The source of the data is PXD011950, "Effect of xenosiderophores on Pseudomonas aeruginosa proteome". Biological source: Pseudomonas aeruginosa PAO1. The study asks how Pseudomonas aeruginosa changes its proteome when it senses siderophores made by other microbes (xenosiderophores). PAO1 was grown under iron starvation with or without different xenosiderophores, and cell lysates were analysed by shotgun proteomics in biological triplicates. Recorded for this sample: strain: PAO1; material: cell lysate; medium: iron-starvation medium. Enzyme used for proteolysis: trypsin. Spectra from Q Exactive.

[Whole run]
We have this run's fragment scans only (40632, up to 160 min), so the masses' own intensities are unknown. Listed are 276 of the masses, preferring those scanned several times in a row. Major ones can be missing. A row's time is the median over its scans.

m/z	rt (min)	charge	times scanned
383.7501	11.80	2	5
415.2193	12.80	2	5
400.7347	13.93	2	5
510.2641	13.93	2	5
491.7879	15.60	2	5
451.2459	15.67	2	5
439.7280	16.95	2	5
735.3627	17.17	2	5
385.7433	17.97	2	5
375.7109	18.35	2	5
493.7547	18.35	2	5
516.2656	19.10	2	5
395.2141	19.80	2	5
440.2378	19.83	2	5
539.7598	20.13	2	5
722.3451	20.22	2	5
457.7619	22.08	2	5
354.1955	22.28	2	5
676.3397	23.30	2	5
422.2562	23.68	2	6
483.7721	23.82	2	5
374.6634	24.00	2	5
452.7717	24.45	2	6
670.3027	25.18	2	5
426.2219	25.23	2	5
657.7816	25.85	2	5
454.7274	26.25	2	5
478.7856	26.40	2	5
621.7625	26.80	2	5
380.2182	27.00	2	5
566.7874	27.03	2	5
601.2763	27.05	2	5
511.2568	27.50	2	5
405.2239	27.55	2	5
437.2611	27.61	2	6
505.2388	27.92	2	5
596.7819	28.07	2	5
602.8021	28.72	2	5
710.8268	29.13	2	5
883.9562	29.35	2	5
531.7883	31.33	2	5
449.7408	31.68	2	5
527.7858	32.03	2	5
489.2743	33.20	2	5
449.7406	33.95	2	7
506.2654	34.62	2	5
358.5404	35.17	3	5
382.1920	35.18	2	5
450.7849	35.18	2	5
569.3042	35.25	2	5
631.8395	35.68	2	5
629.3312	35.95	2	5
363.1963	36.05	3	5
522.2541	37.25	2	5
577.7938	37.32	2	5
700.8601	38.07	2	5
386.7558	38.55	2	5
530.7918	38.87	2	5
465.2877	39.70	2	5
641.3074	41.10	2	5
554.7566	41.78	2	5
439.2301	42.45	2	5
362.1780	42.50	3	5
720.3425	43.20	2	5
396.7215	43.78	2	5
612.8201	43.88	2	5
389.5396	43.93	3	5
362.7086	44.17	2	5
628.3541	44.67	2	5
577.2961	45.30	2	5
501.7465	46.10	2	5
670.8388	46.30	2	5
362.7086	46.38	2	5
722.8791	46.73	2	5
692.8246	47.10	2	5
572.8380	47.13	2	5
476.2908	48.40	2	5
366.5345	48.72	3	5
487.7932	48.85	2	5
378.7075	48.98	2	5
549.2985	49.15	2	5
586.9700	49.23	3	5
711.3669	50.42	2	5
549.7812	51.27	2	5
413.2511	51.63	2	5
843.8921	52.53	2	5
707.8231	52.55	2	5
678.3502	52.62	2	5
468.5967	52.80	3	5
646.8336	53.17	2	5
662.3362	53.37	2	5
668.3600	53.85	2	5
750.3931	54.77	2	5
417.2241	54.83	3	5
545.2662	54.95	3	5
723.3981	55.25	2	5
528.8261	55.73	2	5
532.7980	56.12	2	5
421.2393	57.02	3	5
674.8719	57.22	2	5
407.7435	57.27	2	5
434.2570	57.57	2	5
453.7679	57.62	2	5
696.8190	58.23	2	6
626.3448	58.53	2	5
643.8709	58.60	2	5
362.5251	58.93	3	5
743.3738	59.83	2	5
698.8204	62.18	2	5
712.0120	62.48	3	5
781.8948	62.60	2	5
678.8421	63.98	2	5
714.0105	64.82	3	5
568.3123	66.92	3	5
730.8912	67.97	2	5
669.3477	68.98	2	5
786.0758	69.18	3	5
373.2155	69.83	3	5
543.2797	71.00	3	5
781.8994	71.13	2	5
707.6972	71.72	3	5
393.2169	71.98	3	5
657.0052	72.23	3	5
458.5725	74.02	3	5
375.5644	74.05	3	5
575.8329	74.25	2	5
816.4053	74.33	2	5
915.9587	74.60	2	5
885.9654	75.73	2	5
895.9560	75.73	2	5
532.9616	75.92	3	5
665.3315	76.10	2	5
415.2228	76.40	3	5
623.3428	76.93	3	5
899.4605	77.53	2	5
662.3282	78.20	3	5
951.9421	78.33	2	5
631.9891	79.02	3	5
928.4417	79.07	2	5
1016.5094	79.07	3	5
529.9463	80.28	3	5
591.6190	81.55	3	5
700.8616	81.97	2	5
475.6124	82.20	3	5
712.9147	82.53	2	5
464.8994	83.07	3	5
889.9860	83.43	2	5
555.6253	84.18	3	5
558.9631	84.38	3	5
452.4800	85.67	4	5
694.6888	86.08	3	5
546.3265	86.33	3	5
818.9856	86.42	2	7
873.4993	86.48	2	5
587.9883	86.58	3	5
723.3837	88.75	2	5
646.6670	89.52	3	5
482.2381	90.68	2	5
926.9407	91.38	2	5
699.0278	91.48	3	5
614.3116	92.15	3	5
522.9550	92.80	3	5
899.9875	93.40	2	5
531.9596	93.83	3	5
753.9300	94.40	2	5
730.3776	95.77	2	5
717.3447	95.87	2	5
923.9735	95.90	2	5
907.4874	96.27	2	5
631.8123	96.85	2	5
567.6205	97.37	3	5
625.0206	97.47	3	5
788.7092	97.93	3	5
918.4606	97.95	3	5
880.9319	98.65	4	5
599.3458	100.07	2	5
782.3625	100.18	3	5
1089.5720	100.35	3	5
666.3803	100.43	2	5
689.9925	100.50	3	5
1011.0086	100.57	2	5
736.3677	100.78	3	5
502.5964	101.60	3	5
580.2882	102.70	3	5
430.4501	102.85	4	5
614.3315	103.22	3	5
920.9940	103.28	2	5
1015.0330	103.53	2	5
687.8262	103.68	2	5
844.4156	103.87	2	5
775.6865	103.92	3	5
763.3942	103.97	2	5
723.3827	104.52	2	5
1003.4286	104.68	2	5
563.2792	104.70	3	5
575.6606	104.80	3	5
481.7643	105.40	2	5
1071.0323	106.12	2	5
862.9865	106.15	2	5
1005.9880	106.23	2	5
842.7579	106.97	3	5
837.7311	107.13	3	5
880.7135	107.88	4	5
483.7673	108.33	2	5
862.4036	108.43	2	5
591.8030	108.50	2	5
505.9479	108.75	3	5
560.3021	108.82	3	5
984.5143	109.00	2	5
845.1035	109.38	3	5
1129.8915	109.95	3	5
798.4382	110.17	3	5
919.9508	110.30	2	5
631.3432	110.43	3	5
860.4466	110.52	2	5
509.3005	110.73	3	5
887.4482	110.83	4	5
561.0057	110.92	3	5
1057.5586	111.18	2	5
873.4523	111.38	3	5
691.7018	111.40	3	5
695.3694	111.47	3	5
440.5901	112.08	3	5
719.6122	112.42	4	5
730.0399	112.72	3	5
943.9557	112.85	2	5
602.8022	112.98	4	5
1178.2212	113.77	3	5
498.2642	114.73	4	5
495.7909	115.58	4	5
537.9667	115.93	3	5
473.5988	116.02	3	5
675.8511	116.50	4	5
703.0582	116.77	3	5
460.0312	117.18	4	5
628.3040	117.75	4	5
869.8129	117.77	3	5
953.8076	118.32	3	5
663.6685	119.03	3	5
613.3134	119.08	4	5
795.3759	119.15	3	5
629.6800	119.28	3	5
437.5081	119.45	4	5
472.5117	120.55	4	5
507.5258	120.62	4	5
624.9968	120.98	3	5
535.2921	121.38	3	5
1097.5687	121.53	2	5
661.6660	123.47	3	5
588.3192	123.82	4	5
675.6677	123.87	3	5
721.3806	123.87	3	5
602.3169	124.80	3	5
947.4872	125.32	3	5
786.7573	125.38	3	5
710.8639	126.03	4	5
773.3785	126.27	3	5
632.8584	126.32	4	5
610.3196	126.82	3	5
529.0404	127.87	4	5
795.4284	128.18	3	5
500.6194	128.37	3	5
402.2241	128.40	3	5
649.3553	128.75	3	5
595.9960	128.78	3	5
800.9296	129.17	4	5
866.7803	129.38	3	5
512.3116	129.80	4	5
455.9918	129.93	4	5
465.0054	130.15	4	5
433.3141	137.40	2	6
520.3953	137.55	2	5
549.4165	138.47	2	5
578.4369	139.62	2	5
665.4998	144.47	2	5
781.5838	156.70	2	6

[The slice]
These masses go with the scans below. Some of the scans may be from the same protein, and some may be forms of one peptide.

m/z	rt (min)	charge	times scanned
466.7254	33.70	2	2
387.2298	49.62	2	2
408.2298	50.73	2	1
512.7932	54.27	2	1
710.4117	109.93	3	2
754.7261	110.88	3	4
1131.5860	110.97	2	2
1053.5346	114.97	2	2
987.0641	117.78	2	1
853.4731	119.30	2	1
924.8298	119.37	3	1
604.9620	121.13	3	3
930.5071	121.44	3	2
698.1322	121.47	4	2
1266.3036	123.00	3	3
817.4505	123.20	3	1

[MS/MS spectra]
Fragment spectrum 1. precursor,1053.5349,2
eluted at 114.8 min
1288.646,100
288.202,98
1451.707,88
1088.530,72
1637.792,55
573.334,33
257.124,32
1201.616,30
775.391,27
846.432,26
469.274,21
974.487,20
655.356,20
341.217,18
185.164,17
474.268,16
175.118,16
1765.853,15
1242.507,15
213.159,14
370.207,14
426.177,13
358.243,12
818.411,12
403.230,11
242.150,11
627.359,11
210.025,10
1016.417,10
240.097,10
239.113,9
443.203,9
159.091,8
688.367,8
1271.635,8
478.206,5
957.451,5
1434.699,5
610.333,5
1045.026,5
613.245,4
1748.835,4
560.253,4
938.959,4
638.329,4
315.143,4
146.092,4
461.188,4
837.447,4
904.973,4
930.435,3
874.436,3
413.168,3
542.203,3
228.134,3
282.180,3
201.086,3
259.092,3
First choice: VLQQWYSINQASDVADLR [99%]
What each peak is: W immonium at 159.091 | y1+ at 175.118 | a2+ at 185.164 | b2+ at 213.159 | IN internal at 228.134 | LQ internal at 242.150 | QQ internal at 257.124 | y2+ at 288.202 | QW internal at 315.143 | b3+ at 341.217 | LQQ internal at 370.207 | y3+ at 403.230 | QQW internal at 443.203 | b4+ at 469.274 | y4+ at 474.268 | QWY internal at 478.206 | y5+ at 573.334 | a5+ at 627.359 | b5-NH3+ at 638.329 | b5+ at 655.356 | y6+ at 688.367 | y7+ at 775.391 | b6+ at 818.411 | y8+ at 846.432 | y9-NH3+ at 957.451 | y9+ at 974.487 | precursor-NH3++ at 1045.026 | y10+ at 1088.530 | y11+ at 1201.616 | y12-NH3+ at 1271.635 | y12+ at 1288.646 | y13-NH3+ at 1434.699 | y13+ at 1451.707 | y14+ at 1637.792 | y15-NH3+ at 1748.835 | y15+ at 1765.853

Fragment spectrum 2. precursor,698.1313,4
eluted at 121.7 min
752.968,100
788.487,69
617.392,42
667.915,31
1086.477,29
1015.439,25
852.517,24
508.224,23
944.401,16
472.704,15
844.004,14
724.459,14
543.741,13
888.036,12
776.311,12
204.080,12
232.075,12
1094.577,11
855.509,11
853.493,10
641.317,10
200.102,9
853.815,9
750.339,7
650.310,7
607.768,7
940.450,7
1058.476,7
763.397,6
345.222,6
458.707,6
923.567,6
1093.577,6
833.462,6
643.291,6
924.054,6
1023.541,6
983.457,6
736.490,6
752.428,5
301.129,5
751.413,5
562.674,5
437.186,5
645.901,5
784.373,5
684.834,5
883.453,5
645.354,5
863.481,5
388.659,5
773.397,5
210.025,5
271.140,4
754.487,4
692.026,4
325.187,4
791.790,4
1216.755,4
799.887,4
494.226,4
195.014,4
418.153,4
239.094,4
First choice: C[Carbamidomethyl]AWSRDPAAAQAGITPAAQLPVLLRR [90%]
What each peak is: AQ internal at 200.102 | a2+ at 204.080 | b2+ at 232.075 | AAQ internal at 271.140 | b6++ at 388.659 | b3+ at 418.153 | b7++ at 437.186 | b8++ at 472.704 | b9++ at 508.224 | b10++ at 543.741 | b11++ at 607.768 | y11++ at 617.392 | b12++ at 643.291 | y12++ at 667.915 | y13++ at 724.459 | y14++ at 752.968 | b6+ at 776.311 | y15++ at 788.487 | y16-NH3++ at 844.004 | y16++ at 852.517 | y17++ at 888.036 | b8+ at 944.401 | b9+ at 1015.439 | a10+ at 1058.476 | b10+ at 1086.477 | y11-NH3+ at 1216.755

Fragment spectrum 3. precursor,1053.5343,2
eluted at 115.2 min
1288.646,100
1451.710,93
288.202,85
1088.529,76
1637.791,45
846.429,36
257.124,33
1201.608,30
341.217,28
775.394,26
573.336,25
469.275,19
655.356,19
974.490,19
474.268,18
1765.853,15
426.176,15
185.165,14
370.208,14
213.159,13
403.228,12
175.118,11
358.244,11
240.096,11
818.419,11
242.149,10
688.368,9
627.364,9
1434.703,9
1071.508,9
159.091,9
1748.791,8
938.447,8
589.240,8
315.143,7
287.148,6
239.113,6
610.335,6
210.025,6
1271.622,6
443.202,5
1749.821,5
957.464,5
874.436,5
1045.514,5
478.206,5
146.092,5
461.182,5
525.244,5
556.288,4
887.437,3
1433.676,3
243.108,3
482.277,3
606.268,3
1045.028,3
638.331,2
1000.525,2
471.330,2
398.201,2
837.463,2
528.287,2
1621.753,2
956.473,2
The same precursor as scan 1 and at about the same time. Recurring here: that scan's y8+, y9+, y10+, y11+, y12+, y13+, y14+ and y15+.
First choice: VLQQWYSINQASDVADLR [99%]
What each peak is: W immonium at 159.091 | y1+ at 175.118 | a2+ at 185.165 | b2+ at 213.159 | LQ internal at 242.149 | NQ internal at 243.108 | QQ internal at 257.124 | QW-CO internal at 287.148 | y2+ at 288.202 | QW internal at 315.143 | b3+ at 341.217 | LQQ internal at 370.208 | y3+ at 403.228 | QQW internal at 443.202 | b4+ at 469.275 | y4+ at 474.268 | QWY internal at 478.206 | LQQW internal at 556.288 | y5+ at 573.336 | QQWY internal at 606.268 | a5+ at 627.364 | b5-NH3+ at 638.331 | b5+ at 655.356 | y6+ at 688.368 | y7+ at 775.394 | b6+ at 818.419 | y8+ at 846.429 | b7-H2O+ at 887.437 | y16-H2O++ at 938.447 | y9-H2O+ at 956.473 | y9-NH3+ at 957.464 | y9+ at 974.490 | b8-H2O+ at 1000.525 | precursor-NH3++ at 1045.028 | y10-NH3+ at 1071.508 | y10+ at 1088.529 | y11+ at 1201.608 | y12-NH3+ at 1271.622 | y12+ at 1288.646 | y13+ at 1451.710 | y14+ at 1637.791 | y15+ at 1765.853

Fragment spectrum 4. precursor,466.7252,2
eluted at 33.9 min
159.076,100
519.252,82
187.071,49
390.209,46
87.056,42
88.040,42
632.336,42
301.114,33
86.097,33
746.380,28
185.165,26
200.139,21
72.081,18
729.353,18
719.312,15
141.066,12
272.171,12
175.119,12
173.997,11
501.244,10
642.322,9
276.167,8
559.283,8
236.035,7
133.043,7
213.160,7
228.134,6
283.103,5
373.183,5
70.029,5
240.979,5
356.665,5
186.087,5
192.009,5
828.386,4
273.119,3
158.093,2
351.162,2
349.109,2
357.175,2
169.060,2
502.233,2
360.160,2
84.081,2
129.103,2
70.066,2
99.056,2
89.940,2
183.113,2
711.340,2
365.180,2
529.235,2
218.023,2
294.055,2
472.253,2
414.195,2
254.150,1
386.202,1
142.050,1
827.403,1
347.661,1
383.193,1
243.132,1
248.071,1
First choice: DANLENTR [99%]
What each peak is: L/I immonium at 86.097 | N immonium at 87.056 | a1+ at 88.040 | y1-NH3+ at 158.093 | a2+ at 159.076 | b2-H2O+ at 169.060 | y1+ at 175.119 | AN internal at 186.087 | b2+ at 187.071 | NL-CO internal at 200.139 | NL internal at 228.134 | LE internal at 243.132 | a3+ at 273.119 | y2+ at 276.167 | b3-H2O+ at 283.103 | b3+ at 301.114 | NLE internal at 357.175 | y6-NH3++ at 365.180 | y3-NH3+ at 373.183 | a4+ at 386.202 | y3+ at 390.209 | b4+ at 414.195 | y4-H2O+ at 501.244 | y4+ at 519.252 | y5+ at 632.336 | y6-NH3+ at 729.353 | y6+ at 746.380

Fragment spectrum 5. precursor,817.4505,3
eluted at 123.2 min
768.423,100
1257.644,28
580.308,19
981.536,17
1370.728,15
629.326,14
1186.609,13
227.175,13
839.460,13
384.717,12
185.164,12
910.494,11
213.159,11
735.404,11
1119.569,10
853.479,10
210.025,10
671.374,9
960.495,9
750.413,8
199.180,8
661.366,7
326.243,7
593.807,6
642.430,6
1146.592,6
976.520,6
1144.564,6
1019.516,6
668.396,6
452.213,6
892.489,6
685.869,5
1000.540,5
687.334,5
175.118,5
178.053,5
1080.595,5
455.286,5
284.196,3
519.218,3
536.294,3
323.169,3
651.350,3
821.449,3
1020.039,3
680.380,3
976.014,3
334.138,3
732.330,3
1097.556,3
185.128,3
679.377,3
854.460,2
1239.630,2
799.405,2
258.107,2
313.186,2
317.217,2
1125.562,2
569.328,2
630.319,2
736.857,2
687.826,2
First choice: LLVEGGVGQFADALVAAAPPGAEKVA [99%]
What each peak is: AL internal at 185.128 | LV-CO internal at 185.164 | a2+ at 199.180 | LV internal at 213.159 | b2+ at 227.175 | ADA internal at 258.107 | ALV internal at 284.196 | VAAA internal at 313.186 | y3+ at 317.217 | APPG internal at 323.169 | b3+ at 326.243 | FAD internal at 334.138 | y8++ at 384.717 | PPGAE internal at 452.213 | b4+ at 455.286 | b6+ at 569.328 | PPGAEK internal at 580.308 | b7+ at 668.396 | y7+ at 671.374 | y8-H2O+ at 750.413 | y8+ at 768.423 | y9-H2O+ at 821.449 | y9+ at 839.460 | b9+ at 853.479 | y18-H2O++ at 854.460 | y10-H2O+ at 892.489 | y10+ at 910.494 | y11+ at 981.536 | b10+ at 1000.540 | y12+ at 1080.595 | b12+ at 1186.609 | b13-H2O+ at 1239.630 | b13+ at 1257.644 | b14+ at 1370.728

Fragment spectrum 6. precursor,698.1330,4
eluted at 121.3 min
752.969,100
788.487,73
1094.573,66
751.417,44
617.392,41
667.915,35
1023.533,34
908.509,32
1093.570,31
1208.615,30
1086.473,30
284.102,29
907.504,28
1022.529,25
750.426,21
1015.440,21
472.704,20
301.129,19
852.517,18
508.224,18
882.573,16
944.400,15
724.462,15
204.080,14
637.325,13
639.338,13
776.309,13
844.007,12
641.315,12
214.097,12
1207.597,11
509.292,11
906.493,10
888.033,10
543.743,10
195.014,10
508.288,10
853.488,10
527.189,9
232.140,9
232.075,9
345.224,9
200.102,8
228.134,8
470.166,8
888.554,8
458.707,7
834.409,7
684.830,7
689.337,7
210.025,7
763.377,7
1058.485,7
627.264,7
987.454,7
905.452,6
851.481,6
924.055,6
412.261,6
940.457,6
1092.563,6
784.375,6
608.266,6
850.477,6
The same precursor as scan 2 and at about the same time. Shared peaks include that scan's b10++, y11++, y12++, y13++, y14++, y15++, y16++ and y17++.
First choice: C[Carbamidomethyl]AWSRDPAAAQAGITPAAQLPVLLRR [90%]
What each peak is: AQ internal at 200.102 | a2+ at 204.080 | b2+ at 232.075 | b8++ at 472.704 | b9++ at 508.224 | b10++ at 543.743 | y11++ at 617.392 | y12++ at 667.915 | y13++ at 724.462 | y14++ at 752.969 | b6+ at 776.309 | y15++ at 788.487 | y16-NH3++ at 844.007 | y16++ at 852.517 | y24+++ at 853.488 | y17++ at 888.033 | b8+ at 944.400 | b9+ at 1015.440 | a10+ at 1058.485 | b10+ at 1086.473

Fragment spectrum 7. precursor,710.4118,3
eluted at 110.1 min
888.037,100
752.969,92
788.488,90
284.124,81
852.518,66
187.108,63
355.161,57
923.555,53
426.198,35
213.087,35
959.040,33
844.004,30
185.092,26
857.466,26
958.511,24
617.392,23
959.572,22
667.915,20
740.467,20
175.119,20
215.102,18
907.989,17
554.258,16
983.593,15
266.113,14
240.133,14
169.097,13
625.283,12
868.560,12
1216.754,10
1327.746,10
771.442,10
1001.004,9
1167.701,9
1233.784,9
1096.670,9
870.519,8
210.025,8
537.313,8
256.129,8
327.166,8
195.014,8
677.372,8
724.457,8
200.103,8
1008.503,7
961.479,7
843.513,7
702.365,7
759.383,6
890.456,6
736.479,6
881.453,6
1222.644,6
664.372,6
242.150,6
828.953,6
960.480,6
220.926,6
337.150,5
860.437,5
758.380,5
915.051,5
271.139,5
Compared with scan 2, this peptide measures about 660.28 Da lighter. Recurring here: scan 2's y11++, y12++, y13++, y14++, y15++, y16++ and y17++. Moved by the same mass: that scan's b8+ to 284.124 (b3+ here), b9+ to 355.161 (b4+ here), b10+ to 426.198 (b5+ here).
First choice: DPAAAQAGITPAAQLPVLLRR [99%]
What each peak is: PA internal at 169.097 | y1+ at 175.119 | a2+ at 185.092 | AQ internal at 200.103 | b2+ at 213.087 | PAA internal at 240.133 | QL internal at 242.150 | a3+ at 256.129 | b3-H2O+ at 266.113 | AAQ internal at 271.139 | b3+ at 284.124 | a4+ at 327.166 | b4-H2O+ at 337.150 | b4+ at 355.161 | b5+ at 426.198 | b6+ at 554.258 | y11++ at 617.392 | y12++ at 667.915 | y13++ at 724.457 | y6-NH3+ at 736.479 | y14++ at 752.969 | y15++ at 788.488 | y16-H2O++ at 843.513 | y16-NH3++ at 844.004 | y16++ at 852.518 | y17++ at 888.037 | y18++ at 923.555 | y11-NH3+ at 1216.754 | y11+ at 1233.784
Likely interfering peptide: DVTTGDTLC[Carbamidomethyl]AIDKPIILER/3 at m/z 710.71, with b2+ at 215.102 | y6+ at 740.467 | y7+ at 868.560 | y8+ at 983.593 | y9+ at 1096.670 | y10+ at 1167.701 | y11+ at 1327.746

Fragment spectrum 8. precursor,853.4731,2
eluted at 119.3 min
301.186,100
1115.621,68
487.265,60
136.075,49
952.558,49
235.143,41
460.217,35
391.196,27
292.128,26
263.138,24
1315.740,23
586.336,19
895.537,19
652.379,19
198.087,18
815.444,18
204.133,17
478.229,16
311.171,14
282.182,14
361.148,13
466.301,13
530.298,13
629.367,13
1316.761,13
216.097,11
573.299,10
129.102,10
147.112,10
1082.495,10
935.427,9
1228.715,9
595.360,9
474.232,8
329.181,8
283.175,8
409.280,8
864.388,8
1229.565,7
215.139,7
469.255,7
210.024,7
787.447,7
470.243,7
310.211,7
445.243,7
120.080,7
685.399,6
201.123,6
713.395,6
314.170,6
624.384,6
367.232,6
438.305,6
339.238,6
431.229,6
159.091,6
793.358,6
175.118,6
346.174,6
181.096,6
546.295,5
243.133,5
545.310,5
First choice: VYQSIYGPLVVWPGK [99%]
What each peak is: y1-H2O+ at 129.102 | Y immonium at 136.075 | y1+ at 147.112 | W immonium at 159.091 | QS-H2O internal at 198.087 | SI internal at 201.123 | y2+ at 204.133 | QS internal at 216.097 | a2+ at 235.143 | b2+ at 263.138 | y3-H2O+ at 283.175 | YQ internal at 292.128 | y3+ at 301.186 | PLV internal at 310.211 | QSI-H2O internal at 311.171 | QSI internal at 329.181 | GPLV internal at 367.232 | b3+ at 391.196 | PLVV internal at 409.280 | IYGP internal at 431.229 | b4-H2O+ at 460.217 | y4-H2O+ at 469.255 | y4-NH3+ at 470.243 | b4+ at 478.229 | y4+ at 487.265 | b5-H2O+ at 573.299 | y5+ at 586.336 | PLVVW internal at 595.360 | y6+ at 685.399 | y13-H2O++ at 713.395 | y8+ at 895.537 | y9+ at 952.558 | y10+ at 1115.621 | y11+ at 1228.715 | y12+ at 1315.740

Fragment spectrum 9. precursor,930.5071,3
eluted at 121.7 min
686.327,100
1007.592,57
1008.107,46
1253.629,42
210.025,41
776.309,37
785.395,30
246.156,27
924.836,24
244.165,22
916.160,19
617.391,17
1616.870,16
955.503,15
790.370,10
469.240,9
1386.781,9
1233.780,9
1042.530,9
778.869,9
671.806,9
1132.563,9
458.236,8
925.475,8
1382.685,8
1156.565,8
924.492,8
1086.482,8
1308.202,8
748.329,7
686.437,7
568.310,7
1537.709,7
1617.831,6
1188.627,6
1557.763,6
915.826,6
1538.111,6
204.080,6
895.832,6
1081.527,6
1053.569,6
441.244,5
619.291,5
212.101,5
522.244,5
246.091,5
Same neutral mass as scan 2, at another charge and at about the same time. The peaks in common include scan 2's b6+, b10+ and y11++.
First choice: C[Carbamidomethyl]AWSRDPAAAQAGITPAAQLPVLLRR [60%]
What each peak is: a2+ at 204.080 | y11++ at 617.391 | b13++ at 671.806 | b6+ at 776.309 | b15++ at 778.869 | precursor-H2O+++ at 924.492 | precursor-NH3+++ at 924.836 | y20++ at 1007.592 | b10+ at 1086.482 | y11+ at 1233.780 | b25++ at 1308.202

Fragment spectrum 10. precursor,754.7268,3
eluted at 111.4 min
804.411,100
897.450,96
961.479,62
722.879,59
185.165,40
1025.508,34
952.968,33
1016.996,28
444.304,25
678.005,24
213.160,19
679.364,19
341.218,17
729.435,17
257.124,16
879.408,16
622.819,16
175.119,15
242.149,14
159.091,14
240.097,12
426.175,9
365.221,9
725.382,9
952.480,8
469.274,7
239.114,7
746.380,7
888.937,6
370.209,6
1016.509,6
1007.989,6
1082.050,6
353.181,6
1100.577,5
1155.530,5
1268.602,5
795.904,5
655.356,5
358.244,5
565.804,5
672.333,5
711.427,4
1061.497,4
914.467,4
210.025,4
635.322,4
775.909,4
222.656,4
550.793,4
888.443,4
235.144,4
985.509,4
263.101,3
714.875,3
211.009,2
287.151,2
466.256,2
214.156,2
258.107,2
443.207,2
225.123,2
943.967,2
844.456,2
Against scan 1, the neutral mass is about 156.10 Da heavier. The peaks in common include that scan's b2+, b3+, b4+, b5+ and y1+. Moved by the same mass: scan 1's y2+ to 444.304 (y3+ here), y5+ to 729.435 (y6+ here), y6+ to 844.456 (y7+ here).
First choice: VLQQWYSINQASDVADLRR [99%]
What each peak is: W immonium at 159.091 | y1+ at 175.119 | a2+ at 185.165 | b2+ at 213.160 | LQ-CO internal at 214.156 | y3++ at 222.656 | LQ internal at 242.149 | QQ internal at 257.124 | b3+ at 341.218 | y6++ at 365.221 | LQQ internal at 370.209 | QQW internal at 443.207 | y3+ at 444.304 | y8++ at 466.256 | b4+ at 469.274 | y10++ at 565.804 | y11++ at 622.819 | b5+ at 655.356 | y12++ at 679.364 | y6-H2O+ at 711.427 | y13++ at 722.879 | y6+ at 729.435 | y14-NH3++ at 795.904 | y14++ at 804.411 | y7+ at 844.456 | y15-NH3++ at 888.937 | y15++ at 897.450 | y8-NH3+ at 914.467 | y16-H2O++ at 952.480 | y16-NH3++ at 952.968 | y16++ at 961.479 | y9-NH3+ at 985.509 | y17-H2O++ at 1016.509 | y17-NH3++ at 1016.996 | y17++ at 1025.508 | y18++ at 1082.050

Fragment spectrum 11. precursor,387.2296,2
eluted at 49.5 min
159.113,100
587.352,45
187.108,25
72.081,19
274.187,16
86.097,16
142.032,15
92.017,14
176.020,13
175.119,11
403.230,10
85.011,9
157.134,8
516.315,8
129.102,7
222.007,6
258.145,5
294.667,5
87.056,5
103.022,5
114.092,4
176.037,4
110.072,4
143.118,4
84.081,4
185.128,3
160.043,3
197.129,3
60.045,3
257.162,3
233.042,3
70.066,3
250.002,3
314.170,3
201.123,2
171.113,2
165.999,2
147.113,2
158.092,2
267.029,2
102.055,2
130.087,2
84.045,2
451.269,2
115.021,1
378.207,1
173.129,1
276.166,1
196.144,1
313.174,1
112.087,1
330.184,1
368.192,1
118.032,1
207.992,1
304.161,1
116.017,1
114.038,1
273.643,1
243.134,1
First choice: SVAIEVR [95%]
What each peak is: a1+ at 60.045 | V immonium at 72.081 | E-H2O immonium at 84.045 | L/I immonium at 86.097 | E immonium at 102.055 | R-NH3 immonium at 112.087 | VA-CO internal at 143.118 | AI-CO internal at 157.134 | y1-NH3+ at 158.092 | a2+ at 159.113 | VA internal at 171.113 | y1+ at 175.119 | AI internal at 185.128 | b2+ at 187.108 | IE internal at 243.134 | y2-NH3+ at 257.162 | b3+ at 258.145 | y2+ at 274.187 | AIE internal at 314.170 | y3+ at 403.230 | y4+ at 516.315 | y5+ at 587.352

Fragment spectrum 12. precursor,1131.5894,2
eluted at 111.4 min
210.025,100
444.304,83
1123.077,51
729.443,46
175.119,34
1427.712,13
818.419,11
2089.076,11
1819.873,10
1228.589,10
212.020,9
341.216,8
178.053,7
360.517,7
The same neutral mass as scan 10, in a different charge state and at about the same time. Shared peaks include that scan's b3+, y1+, y3+ and y6+.
First choice: VLQQWYSINQASDVADLRR [90%]
What each peak is: y1+ at 175.119 | b3+ at 341.216 | y3+ at 444.304 | y6+ at 729.443 | b6+ at 818.419 | precursor-NH3++ at 1123.077 | y13-NH3+ at 1427.712

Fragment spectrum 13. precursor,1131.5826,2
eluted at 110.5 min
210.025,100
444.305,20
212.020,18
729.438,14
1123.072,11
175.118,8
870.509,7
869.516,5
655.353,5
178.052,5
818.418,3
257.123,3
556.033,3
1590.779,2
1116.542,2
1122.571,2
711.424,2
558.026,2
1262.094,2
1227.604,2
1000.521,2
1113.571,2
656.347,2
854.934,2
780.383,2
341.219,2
Same neutral mass as scan 10, at another charge. The peaks in common include scan 10's b3+, b5+, y1+, y3+ and y6+.
First choice: VLQQWYSINQASDVADLRR [90%]
What each peak is: y1+ at 175.118 | b3+ at 341.219 | y3+ at 444.305 | b5+ at 655.353 | y6-H2O+ at 711.424 | y6+ at 729.438 | b6+ at 818.418 | b8-H2O+ at 1000.521 | y10-NH3+ at 1113.571 | precursor-H2O++ at 1122.571 | precursor-NH3++ at 1123.072 | y11-NH3+ at 1227.604 | y14-NH3+ at 1590.779

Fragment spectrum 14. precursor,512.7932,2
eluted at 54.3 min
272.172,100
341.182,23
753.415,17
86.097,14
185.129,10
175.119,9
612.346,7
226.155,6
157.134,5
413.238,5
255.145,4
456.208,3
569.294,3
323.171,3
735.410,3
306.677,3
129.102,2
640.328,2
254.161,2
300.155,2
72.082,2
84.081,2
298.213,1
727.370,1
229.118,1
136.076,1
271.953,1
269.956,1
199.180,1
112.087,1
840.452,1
First choice: LALDPKDPR [99%]
What each peak is: K-NH3 immonium at 84.081 | L/I immonium at 86.097 | R-NH3 immonium at 112.087 | a2+ at 157.134 | y1+ at 175.119 | b2+ at 185.129 | PK internal at 226.155 | LD internal at 229.118 | y2-H2O+ at 254.161 | y2-NH3+ at 255.145 | y2+ at 272.172 | b3+ at 298.213 | ALD internal at 300.155 | y5++ at 306.677 | DPK internal at 341.182 | b4+ at 413.238 | DPKD internal at 456.208 | y5+ at 612.346 | y6+ at 727.370 | b7-H2O+ at 735.410 | b7+ at 753.415 | y7+ at 840.452

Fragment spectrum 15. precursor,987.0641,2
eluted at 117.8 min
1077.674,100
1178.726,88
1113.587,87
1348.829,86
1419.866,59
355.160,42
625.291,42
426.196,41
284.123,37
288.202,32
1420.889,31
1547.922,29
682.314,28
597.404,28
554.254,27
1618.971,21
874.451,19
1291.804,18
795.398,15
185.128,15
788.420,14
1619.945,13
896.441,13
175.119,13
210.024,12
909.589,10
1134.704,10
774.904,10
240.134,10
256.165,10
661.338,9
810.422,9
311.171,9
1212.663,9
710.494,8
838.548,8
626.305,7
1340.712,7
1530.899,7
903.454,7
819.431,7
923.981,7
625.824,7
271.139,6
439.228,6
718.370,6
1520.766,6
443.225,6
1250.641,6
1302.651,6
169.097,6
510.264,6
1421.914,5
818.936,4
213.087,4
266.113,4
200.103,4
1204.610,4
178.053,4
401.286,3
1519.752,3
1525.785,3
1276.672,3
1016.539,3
Against scan 7, this peptide measures about 156.10 Da lighter. The peaks in common include that scan's b2+, b3+, b4+, b5+, b6+ and y1+. Shifted by that mass: scan 7's y11+ to 1077.674 (y10+ here).
First choice: DPAAAQAGITPAAQLPVLLR [99%]
What each peak is: PA internal at 169.097 | y1+ at 175.119 | AQ internal at 200.103 | b2+ at 213.087 | PAA internal at 240.134 | b3-H2O+ at 266.113 | AAQ internal at 271.139 | b3+ at 284.123 | y2+ at 288.202 | PAAA internal at 311.171 | b4+ at 355.160 | y3+ at 401.286 | b5+ at 426.196 | PAAAQ internal at 439.228 | PAAAQA internal at 510.264 | b6+ at 554.254 | y5+ at 597.404 | b7+ at 625.291 | b8+ at 682.314 | y6+ at 710.494 | b9+ at 795.398 | y7+ at 838.548 | b10+ at 896.441 | y8+ at 909.589 | y10+ at 1077.674 | y11+ at 1178.726 | y12+ at 1291.804 | y13+ at 1348.829 | y14+ at 1419.866 | y15-NH3+ at 1530.899 | y15+ at 1547.922 | y16+ at 1618.971
Likely interfering peptide: IAATDVDKEGLHALNAQVPLDASGVADLR/3 at m/z 987.19, with b2+ at 185.128 | b3+ at 256.165 | y8+ at 788.420 | y9+ at 903.454 | y10+ at 1016.539 | y11+ at 1113.587 | y12+ at 1212.663 | b12+ at 1250.641 | y13+ at 1340.712 | y15+ at 1525.785

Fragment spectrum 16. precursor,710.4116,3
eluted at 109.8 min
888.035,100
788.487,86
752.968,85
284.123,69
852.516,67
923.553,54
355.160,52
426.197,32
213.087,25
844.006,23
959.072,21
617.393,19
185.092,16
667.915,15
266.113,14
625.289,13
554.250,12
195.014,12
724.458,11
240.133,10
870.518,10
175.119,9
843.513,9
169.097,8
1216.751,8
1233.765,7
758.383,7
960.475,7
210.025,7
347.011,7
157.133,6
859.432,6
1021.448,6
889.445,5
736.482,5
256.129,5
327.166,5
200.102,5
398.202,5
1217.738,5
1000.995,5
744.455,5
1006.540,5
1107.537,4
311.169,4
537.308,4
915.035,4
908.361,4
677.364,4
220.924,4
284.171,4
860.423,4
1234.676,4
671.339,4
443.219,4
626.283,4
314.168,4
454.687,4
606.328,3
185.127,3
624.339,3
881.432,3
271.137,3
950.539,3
Same precursor as scan 7 and at about the same time. Shared peaks include that scan's y11++, y12++, y13++, y14++, y15++, y16++, y17++ and y18++.
First choice: DPAAAQAGITPAAQLPVLLRR [99%]
What each peak is: PA internal at 169.097 | y1+ at 175.119 | a2+ at 185.092 | AQ internal at 200.102 | b2+ at 213.087 | PAA internal at 240.133 | a3+ at 256.129 | b3-H2O+ at 266.113 | AAQ internal at 271.137 | b3+ at 284.123 | PAAA internal at 311.169 | a4+ at 327.166 | b4+ at 355.160 | a5+ at 398.202 | b5+ at 426.197 | b6+ at 554.250 | y11++ at 617.393 | b7+ at 625.289 | y12++ at 667.915 | y13++ at 724.458 | y6-NH3+ at 736.482 | y14-NH3++ at 744.455 | y14++ at 752.968 | y15++ at 788.487 | y16-H2O++ at 843.513 | y16-NH3++ at 844.006 | y16++ at 852.516 | y17++ at 888.035 | y18-NH3++ at 915.035 | y18++ at 923.553 | y19++ at 959.072 | y11-NH3+ at 1216.751

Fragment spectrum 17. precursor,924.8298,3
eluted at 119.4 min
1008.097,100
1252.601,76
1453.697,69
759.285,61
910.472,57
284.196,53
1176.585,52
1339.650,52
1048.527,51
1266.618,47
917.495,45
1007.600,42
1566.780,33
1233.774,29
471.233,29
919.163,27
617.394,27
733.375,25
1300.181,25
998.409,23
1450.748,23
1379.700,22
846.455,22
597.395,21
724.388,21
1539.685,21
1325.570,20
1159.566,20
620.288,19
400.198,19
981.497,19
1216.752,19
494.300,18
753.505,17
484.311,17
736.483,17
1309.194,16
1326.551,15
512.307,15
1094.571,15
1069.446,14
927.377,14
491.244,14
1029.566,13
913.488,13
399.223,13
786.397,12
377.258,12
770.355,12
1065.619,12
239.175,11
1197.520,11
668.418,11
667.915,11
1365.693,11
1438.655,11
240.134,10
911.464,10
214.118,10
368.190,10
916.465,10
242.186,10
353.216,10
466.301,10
First choice: C[Pyro-carbamidomethyl]AWSRDPAAAQAGITPAAQLPVLLRR [35%]
What each peak is: AAA internal at 214.118 | PAA internal at 240.134 | PAAQ internal at 368.190 | y6++ at 377.258 | y11++ at 617.394 | y12++ at 667.915 | y12++ iso1 at 668.418 | y6-NH3+ at 736.483 | y6+ at 753.505 | b6+ at 759.285 | b15++ at 770.355 | precursor-NH3+++ at 919.163 | b8+ at 927.377 | b9+ at 998.409 | y20++ at 1007.600 | y20++ iso1 at 1008.097 | b10+ at 1069.446 | b11+ at 1197.520 | y11-NH3+ at 1216.752 | y11+ at 1233.774 | b13+ at 1325.570 | b14+ at 1438.655 | b15+ at 1539.685

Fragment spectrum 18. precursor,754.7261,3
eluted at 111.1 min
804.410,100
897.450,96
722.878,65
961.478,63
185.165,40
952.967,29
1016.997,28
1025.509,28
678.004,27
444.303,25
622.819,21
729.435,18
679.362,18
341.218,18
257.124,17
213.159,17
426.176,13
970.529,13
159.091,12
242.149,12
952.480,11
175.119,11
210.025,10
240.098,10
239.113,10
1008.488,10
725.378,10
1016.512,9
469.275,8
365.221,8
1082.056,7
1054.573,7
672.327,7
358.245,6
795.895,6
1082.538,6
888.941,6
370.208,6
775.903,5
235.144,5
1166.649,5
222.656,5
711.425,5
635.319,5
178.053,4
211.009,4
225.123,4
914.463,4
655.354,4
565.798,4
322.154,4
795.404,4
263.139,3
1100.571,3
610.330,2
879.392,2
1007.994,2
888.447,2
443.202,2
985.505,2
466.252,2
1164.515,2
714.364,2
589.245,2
Same precursor as scan 10 and at about the same time. Shared peaks include that scan's y11++, y12++, y13++, y14++, y15++, y16++, y17++ and y18++.
First choice: VLQQWYSINQASDVADLRR [99%]
What each peak is: W immonium at 159.091 | y1+ at 175.119 | a2+ at 185.165 | b2+ at 213.159 | y3++ at 222.656 | LQ internal at 242.149 | QQ internal at 257.124 | b3+ at 341.218 | y6++ at 365.221 | LQQ internal at 370.208 | QQW internal at 443.202 | y3+ at 444.303 | y8++ at 466.252 | b4+ at 469.275 | y10++ at 565.798 | y11++ at 622.819 | b5+ at 655.354 | y12++ at 679.362 | y6-H2O+ at 711.425 | y13-NH3++ at 714.364 | y13++ at 722.878 | y6+ at 729.435 | y14-H2O++ at 795.404 | y14-NH3++ at 795.895 | y14++ at 804.410 | y15-H2O++ at 888.447 | y15-NH3++ at 888.941 | y15++ at 897.450 | y8-NH3+ at 914.463 | y16-H2O++ at 952.480 | y16-NH3++ at 952.967 | y16++ at 961.478 | y9-NH3+ at 985.505 | y17-H2O++ at 1016.512 | y17-NH3++ at 1016.997 | y17++ at 1025.509 | y18++ at 1082.056

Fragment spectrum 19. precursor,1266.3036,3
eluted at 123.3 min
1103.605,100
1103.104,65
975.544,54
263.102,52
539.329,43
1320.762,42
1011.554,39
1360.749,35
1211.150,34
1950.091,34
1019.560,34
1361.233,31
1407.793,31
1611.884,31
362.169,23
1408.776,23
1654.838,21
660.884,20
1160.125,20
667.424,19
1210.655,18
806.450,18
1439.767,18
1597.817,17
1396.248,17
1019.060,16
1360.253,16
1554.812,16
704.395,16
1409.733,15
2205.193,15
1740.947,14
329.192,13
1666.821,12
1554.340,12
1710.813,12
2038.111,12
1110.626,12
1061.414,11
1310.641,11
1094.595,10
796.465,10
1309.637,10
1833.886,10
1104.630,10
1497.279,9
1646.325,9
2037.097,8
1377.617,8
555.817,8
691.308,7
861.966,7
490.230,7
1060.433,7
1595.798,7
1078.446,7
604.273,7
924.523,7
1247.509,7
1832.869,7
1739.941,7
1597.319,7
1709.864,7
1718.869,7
First choice: DFVQNSNDSAWLTNPASPLQGFSPLVSQEKPIGPR [99%]
What each peak is: b2+ at 263.102 | y3+ at 329.192 | b3+ at 362.169 | b4+ at 490.230 | y5+ at 539.329 | y10++ at 555.817 | b5+ at 604.273 | y12++ at 660.884 | y6+ at 667.424 | b6+ at 691.308 | y13++ at 704.395 | y7+ at 796.465 | y15++ at 806.450 | y16-NH3++ at 861.966 | y8+ at 924.523 | y18++ at 975.544 | y9+ at 1011.554 | y19++ at 1019.060 | y19++ iso1 at 1019.560 | b10-H2O+ at 1060.433 | b10-NH3+ at 1061.414 | b10+ at 1078.446 | y21-NH3++ at 1094.595 | y21++ at 1103.104 | y21++ iso1 at 1103.605 | y10+ at 1110.626 | y22++ at 1160.125 | y23++ at 1210.655 | y23++ iso1 at 1211.150 | b11-NH3+ at 1247.509 | y12+ at 1320.762 | b12+ at 1377.617 | y13+ at 1407.793 | y30++ at 1597.319 | y30++ iso1 at 1597.817 | y15+ at 1611.884 | y32-NH3++ at 1709.864 | y16+ at 1739.941 | y16+ iso1 at 1740.947 | y18+ at 1950.091 | y19+ at 2037.097 | y19+ iso1 at 2038.111 | y21+ at 2205.193

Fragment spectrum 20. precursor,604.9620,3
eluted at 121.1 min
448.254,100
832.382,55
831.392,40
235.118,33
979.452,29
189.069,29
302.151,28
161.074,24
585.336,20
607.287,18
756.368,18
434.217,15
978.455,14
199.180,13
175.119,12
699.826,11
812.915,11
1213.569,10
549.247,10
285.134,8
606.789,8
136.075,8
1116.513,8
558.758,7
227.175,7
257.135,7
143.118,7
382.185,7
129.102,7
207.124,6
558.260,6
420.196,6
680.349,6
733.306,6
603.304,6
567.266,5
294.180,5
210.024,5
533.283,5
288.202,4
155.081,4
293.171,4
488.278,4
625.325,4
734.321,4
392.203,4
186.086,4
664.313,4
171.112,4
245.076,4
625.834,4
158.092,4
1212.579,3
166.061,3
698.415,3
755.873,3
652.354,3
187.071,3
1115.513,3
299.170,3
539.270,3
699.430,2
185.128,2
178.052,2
First choice: GMLLANPHFPWN[Deamidated]GAMR [99%]
What each peak is: y1-NH3+ at 158.092 | a2+ at 161.074 | y1+ at 175.119 | LA internal at 185.128 | AN internal at 186.086 | b2+ at 189.069 | LL-CO internal at 199.180 | PH-CO internal at 207.124 | LL internal at 227.175 | PH internal at 235.118 | HF internal at 285.134 | b3+ at 302.151 | y4+ at 434.217 | y5+ at 549.247 | y9++ at 558.758 | y10++ at 607.287 | y11++ at 664.313 | b7-NH3+ at 680.349 | y12++ at 699.826 | y13++ at 756.368 | y14++ at 812.915 | y7+ at 832.382 | y8+ at 979.452 | y9+ at 1116.513 | y10+ at 1213.569

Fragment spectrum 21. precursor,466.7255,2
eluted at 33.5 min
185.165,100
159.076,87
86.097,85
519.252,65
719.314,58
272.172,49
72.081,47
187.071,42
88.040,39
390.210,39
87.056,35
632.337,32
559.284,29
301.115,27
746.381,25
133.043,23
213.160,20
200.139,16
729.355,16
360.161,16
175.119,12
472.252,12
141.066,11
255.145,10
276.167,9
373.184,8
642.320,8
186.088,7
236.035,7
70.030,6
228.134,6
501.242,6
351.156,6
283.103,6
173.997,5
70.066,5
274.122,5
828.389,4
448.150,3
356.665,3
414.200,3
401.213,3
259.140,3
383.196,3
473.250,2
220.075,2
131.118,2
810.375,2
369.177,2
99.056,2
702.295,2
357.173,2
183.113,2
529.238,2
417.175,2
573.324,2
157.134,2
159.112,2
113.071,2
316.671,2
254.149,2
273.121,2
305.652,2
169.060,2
Same precursor as scan 4 and at about the same time. Recurring here: scan 4's b3+, b4+, y1+, y2+, y3+, y4+, y5+ and y6+.
First choice: DANLENTR [99%]
What each peak is: L/I immonium at 86.097 | N immonium at 87.056 | a1+ at 88.040 | a2+ at 159.076 | b2-H2O+ at 169.060 | y1+ at 175.119 | AN internal at 186.088 | b2+ at 187.071 | NL-CO internal at 200.139 | NL internal at 228.134 | y2-NH3+ at 259.140 | a3+ at 273.121 | y2+ at 276.167 | b3-H2O+ at 283.103 | b3+ at 301.115 | y5++ at 316.671 | y3-NH3+ at 373.184 | y3+ at 390.210 | b4+ at 414.200 | y4-H2O+ at 501.242 | y4+ at 519.252 | y5+ at 632.337 | y6-NH3+ at 729.355 | y6+ at 746.381
Likely interfering peptide: VIC[Carbamidomethyl]SAEPR/2 at m/z 466.24, with b2+ at 213.160 | y2+ at 272.172 | y3+ at 401.213 | y4+ at 472.252 | y5+ at 559.284 | y6+ at 719.314

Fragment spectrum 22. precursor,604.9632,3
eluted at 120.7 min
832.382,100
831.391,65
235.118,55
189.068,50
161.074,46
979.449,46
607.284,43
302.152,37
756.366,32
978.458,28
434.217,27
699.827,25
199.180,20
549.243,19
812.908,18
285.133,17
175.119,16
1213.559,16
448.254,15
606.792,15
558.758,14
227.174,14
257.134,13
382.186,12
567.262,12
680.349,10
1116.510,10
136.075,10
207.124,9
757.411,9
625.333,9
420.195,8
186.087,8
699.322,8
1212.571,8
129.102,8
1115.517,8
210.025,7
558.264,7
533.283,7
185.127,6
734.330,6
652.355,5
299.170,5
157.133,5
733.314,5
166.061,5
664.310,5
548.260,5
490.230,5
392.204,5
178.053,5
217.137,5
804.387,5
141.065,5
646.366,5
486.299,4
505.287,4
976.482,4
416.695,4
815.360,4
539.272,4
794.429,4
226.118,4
Same precursor as scan 20 and at about the same time. Shared peaks include that scan's y9+, y9++, y10+, y10++, y11++, y12++, y13++ and y14++.
First choice: GMLLANPHFPWN[Deamidated]GAMR [95%]
What each peak is: LA-CO internal at 157.133 | a2+ at 161.074 | y1+ at 175.119 | LA internal at 185.127 | AN internal at 186.087 | b2+ at 189.068 | LL-CO internal at 199.180 | PH-CO internal at 207.124 | LL internal at 227.174 | PH internal at 235.118 | HF internal at 285.133 | LAN internal at 299.170 | b3+ at 302.152 | PHF internal at 382.186 | y7++ at 416.695 | y4+ at 434.217 | y8++ at 490.230 | y5+ at 549.243 | y9++ at 558.758 | y10++ at 607.284 | y11++ at 664.310 | b7-NH3+ at 680.349 | y12++ at 699.827 | y13++ at 756.366 | y14-NH3++ at 804.387 | y14++ at 812.908 | y7-NH3+ at 815.360 | y7+ at 832.382 | y8+ at 979.449 | y9+ at 1116.510 | y10+ at 1213.559

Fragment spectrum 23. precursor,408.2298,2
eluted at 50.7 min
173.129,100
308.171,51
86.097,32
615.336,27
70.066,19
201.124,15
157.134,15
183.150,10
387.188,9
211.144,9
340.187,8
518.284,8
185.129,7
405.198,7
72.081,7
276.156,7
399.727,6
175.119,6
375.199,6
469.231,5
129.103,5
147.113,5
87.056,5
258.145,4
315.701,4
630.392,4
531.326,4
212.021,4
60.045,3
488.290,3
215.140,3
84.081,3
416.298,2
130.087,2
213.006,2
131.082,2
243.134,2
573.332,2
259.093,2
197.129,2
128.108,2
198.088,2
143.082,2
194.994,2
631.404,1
First choice: SLPLEEK [99%]
What each peak is: a1+ at 60.045 | P immonium at 70.066 | K-NH3 immonium at 84.081 | L/I immonium at 86.097 | y1-H2O+ at 129.103 | y1-NH3+ at 130.087 | y1+ at 147.113 | a2+ at 173.129 | LP-CO internal at 183.150 | b2+ at 201.124 | LP internal at 211.144 | LE-CO internal at 215.140 | LE internal at 243.134 | y2-H2O+ at 258.145 | EE internal at 259.093 | y2+ at 276.156 | y5++ at 308.171 | PLE internal at 340.187 | y3-H2O+ at 387.188 | y3+ at 405.198 | PLEE internal at 469.231 | y4+ at 518.284 | y5+ at 615.336

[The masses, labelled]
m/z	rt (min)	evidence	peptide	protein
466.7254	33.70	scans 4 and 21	DANLENTR	pvdQ
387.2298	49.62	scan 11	SVAIEVR	pvdQ
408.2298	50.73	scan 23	SLPLEEK	pvdQ
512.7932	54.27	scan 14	LALDPKDPR	pvdQ
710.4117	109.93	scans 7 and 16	DPAAAQAGITPAAQLPVLLRR	pvdQ
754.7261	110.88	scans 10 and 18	VLQQWYSINQASDVADLRR	pvdQ
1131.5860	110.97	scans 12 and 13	VLQQWYSINQASDVADLRR	pvdQ
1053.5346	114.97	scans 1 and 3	VLQQWYSINQASDVADLR	pvdQ
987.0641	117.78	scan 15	DPAAAQAGITPAAQLPVLLR	pvdQ
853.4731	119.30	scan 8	VYQSIYGPLVVWPGK	pvdQ
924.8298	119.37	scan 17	C[Pyro-carbamidomethyl]AWSRDPAAAQAGITPAAQLPVLLRR (only a guess)	pvdQ, if the peptide is right
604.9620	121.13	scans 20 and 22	GMLLANPHFPWN[Deamidated]GAMR	pvdQ
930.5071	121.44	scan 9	C[Carbamidomethyl]AWSRDPAAAQAGITPAAQLPVLLRR (uncertain)	pvdQ, if the peptide is right
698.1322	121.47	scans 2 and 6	C[Carbamidomethyl]AWSRDPAAAQAGITPAAQLPVLLRR	pvdQ
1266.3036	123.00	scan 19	DFVQNSNDSAWLTNPASPLQGFSPLVSQEKPIGPR	pvdQ
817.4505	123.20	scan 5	LLVEGGVGQFADALVAAAPPGAEKVA	pvdQ

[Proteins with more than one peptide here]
- Scans 1, 2, 3, 4, 5, 6, 7, 8, 10, 11, 12, 13, 14, 15, 16, 18, 19, 20, 21, 22 and 23: 13 peptides of Acyl-homoserine lactone acylase PvdQ (pvdQ, Q9I194). These scans cover residues 169-194, 232-247, 297-305, 313-326, 339-353, 366-392 and 453-513 of its 762 residues. Scans 9 and 17 may belong here too.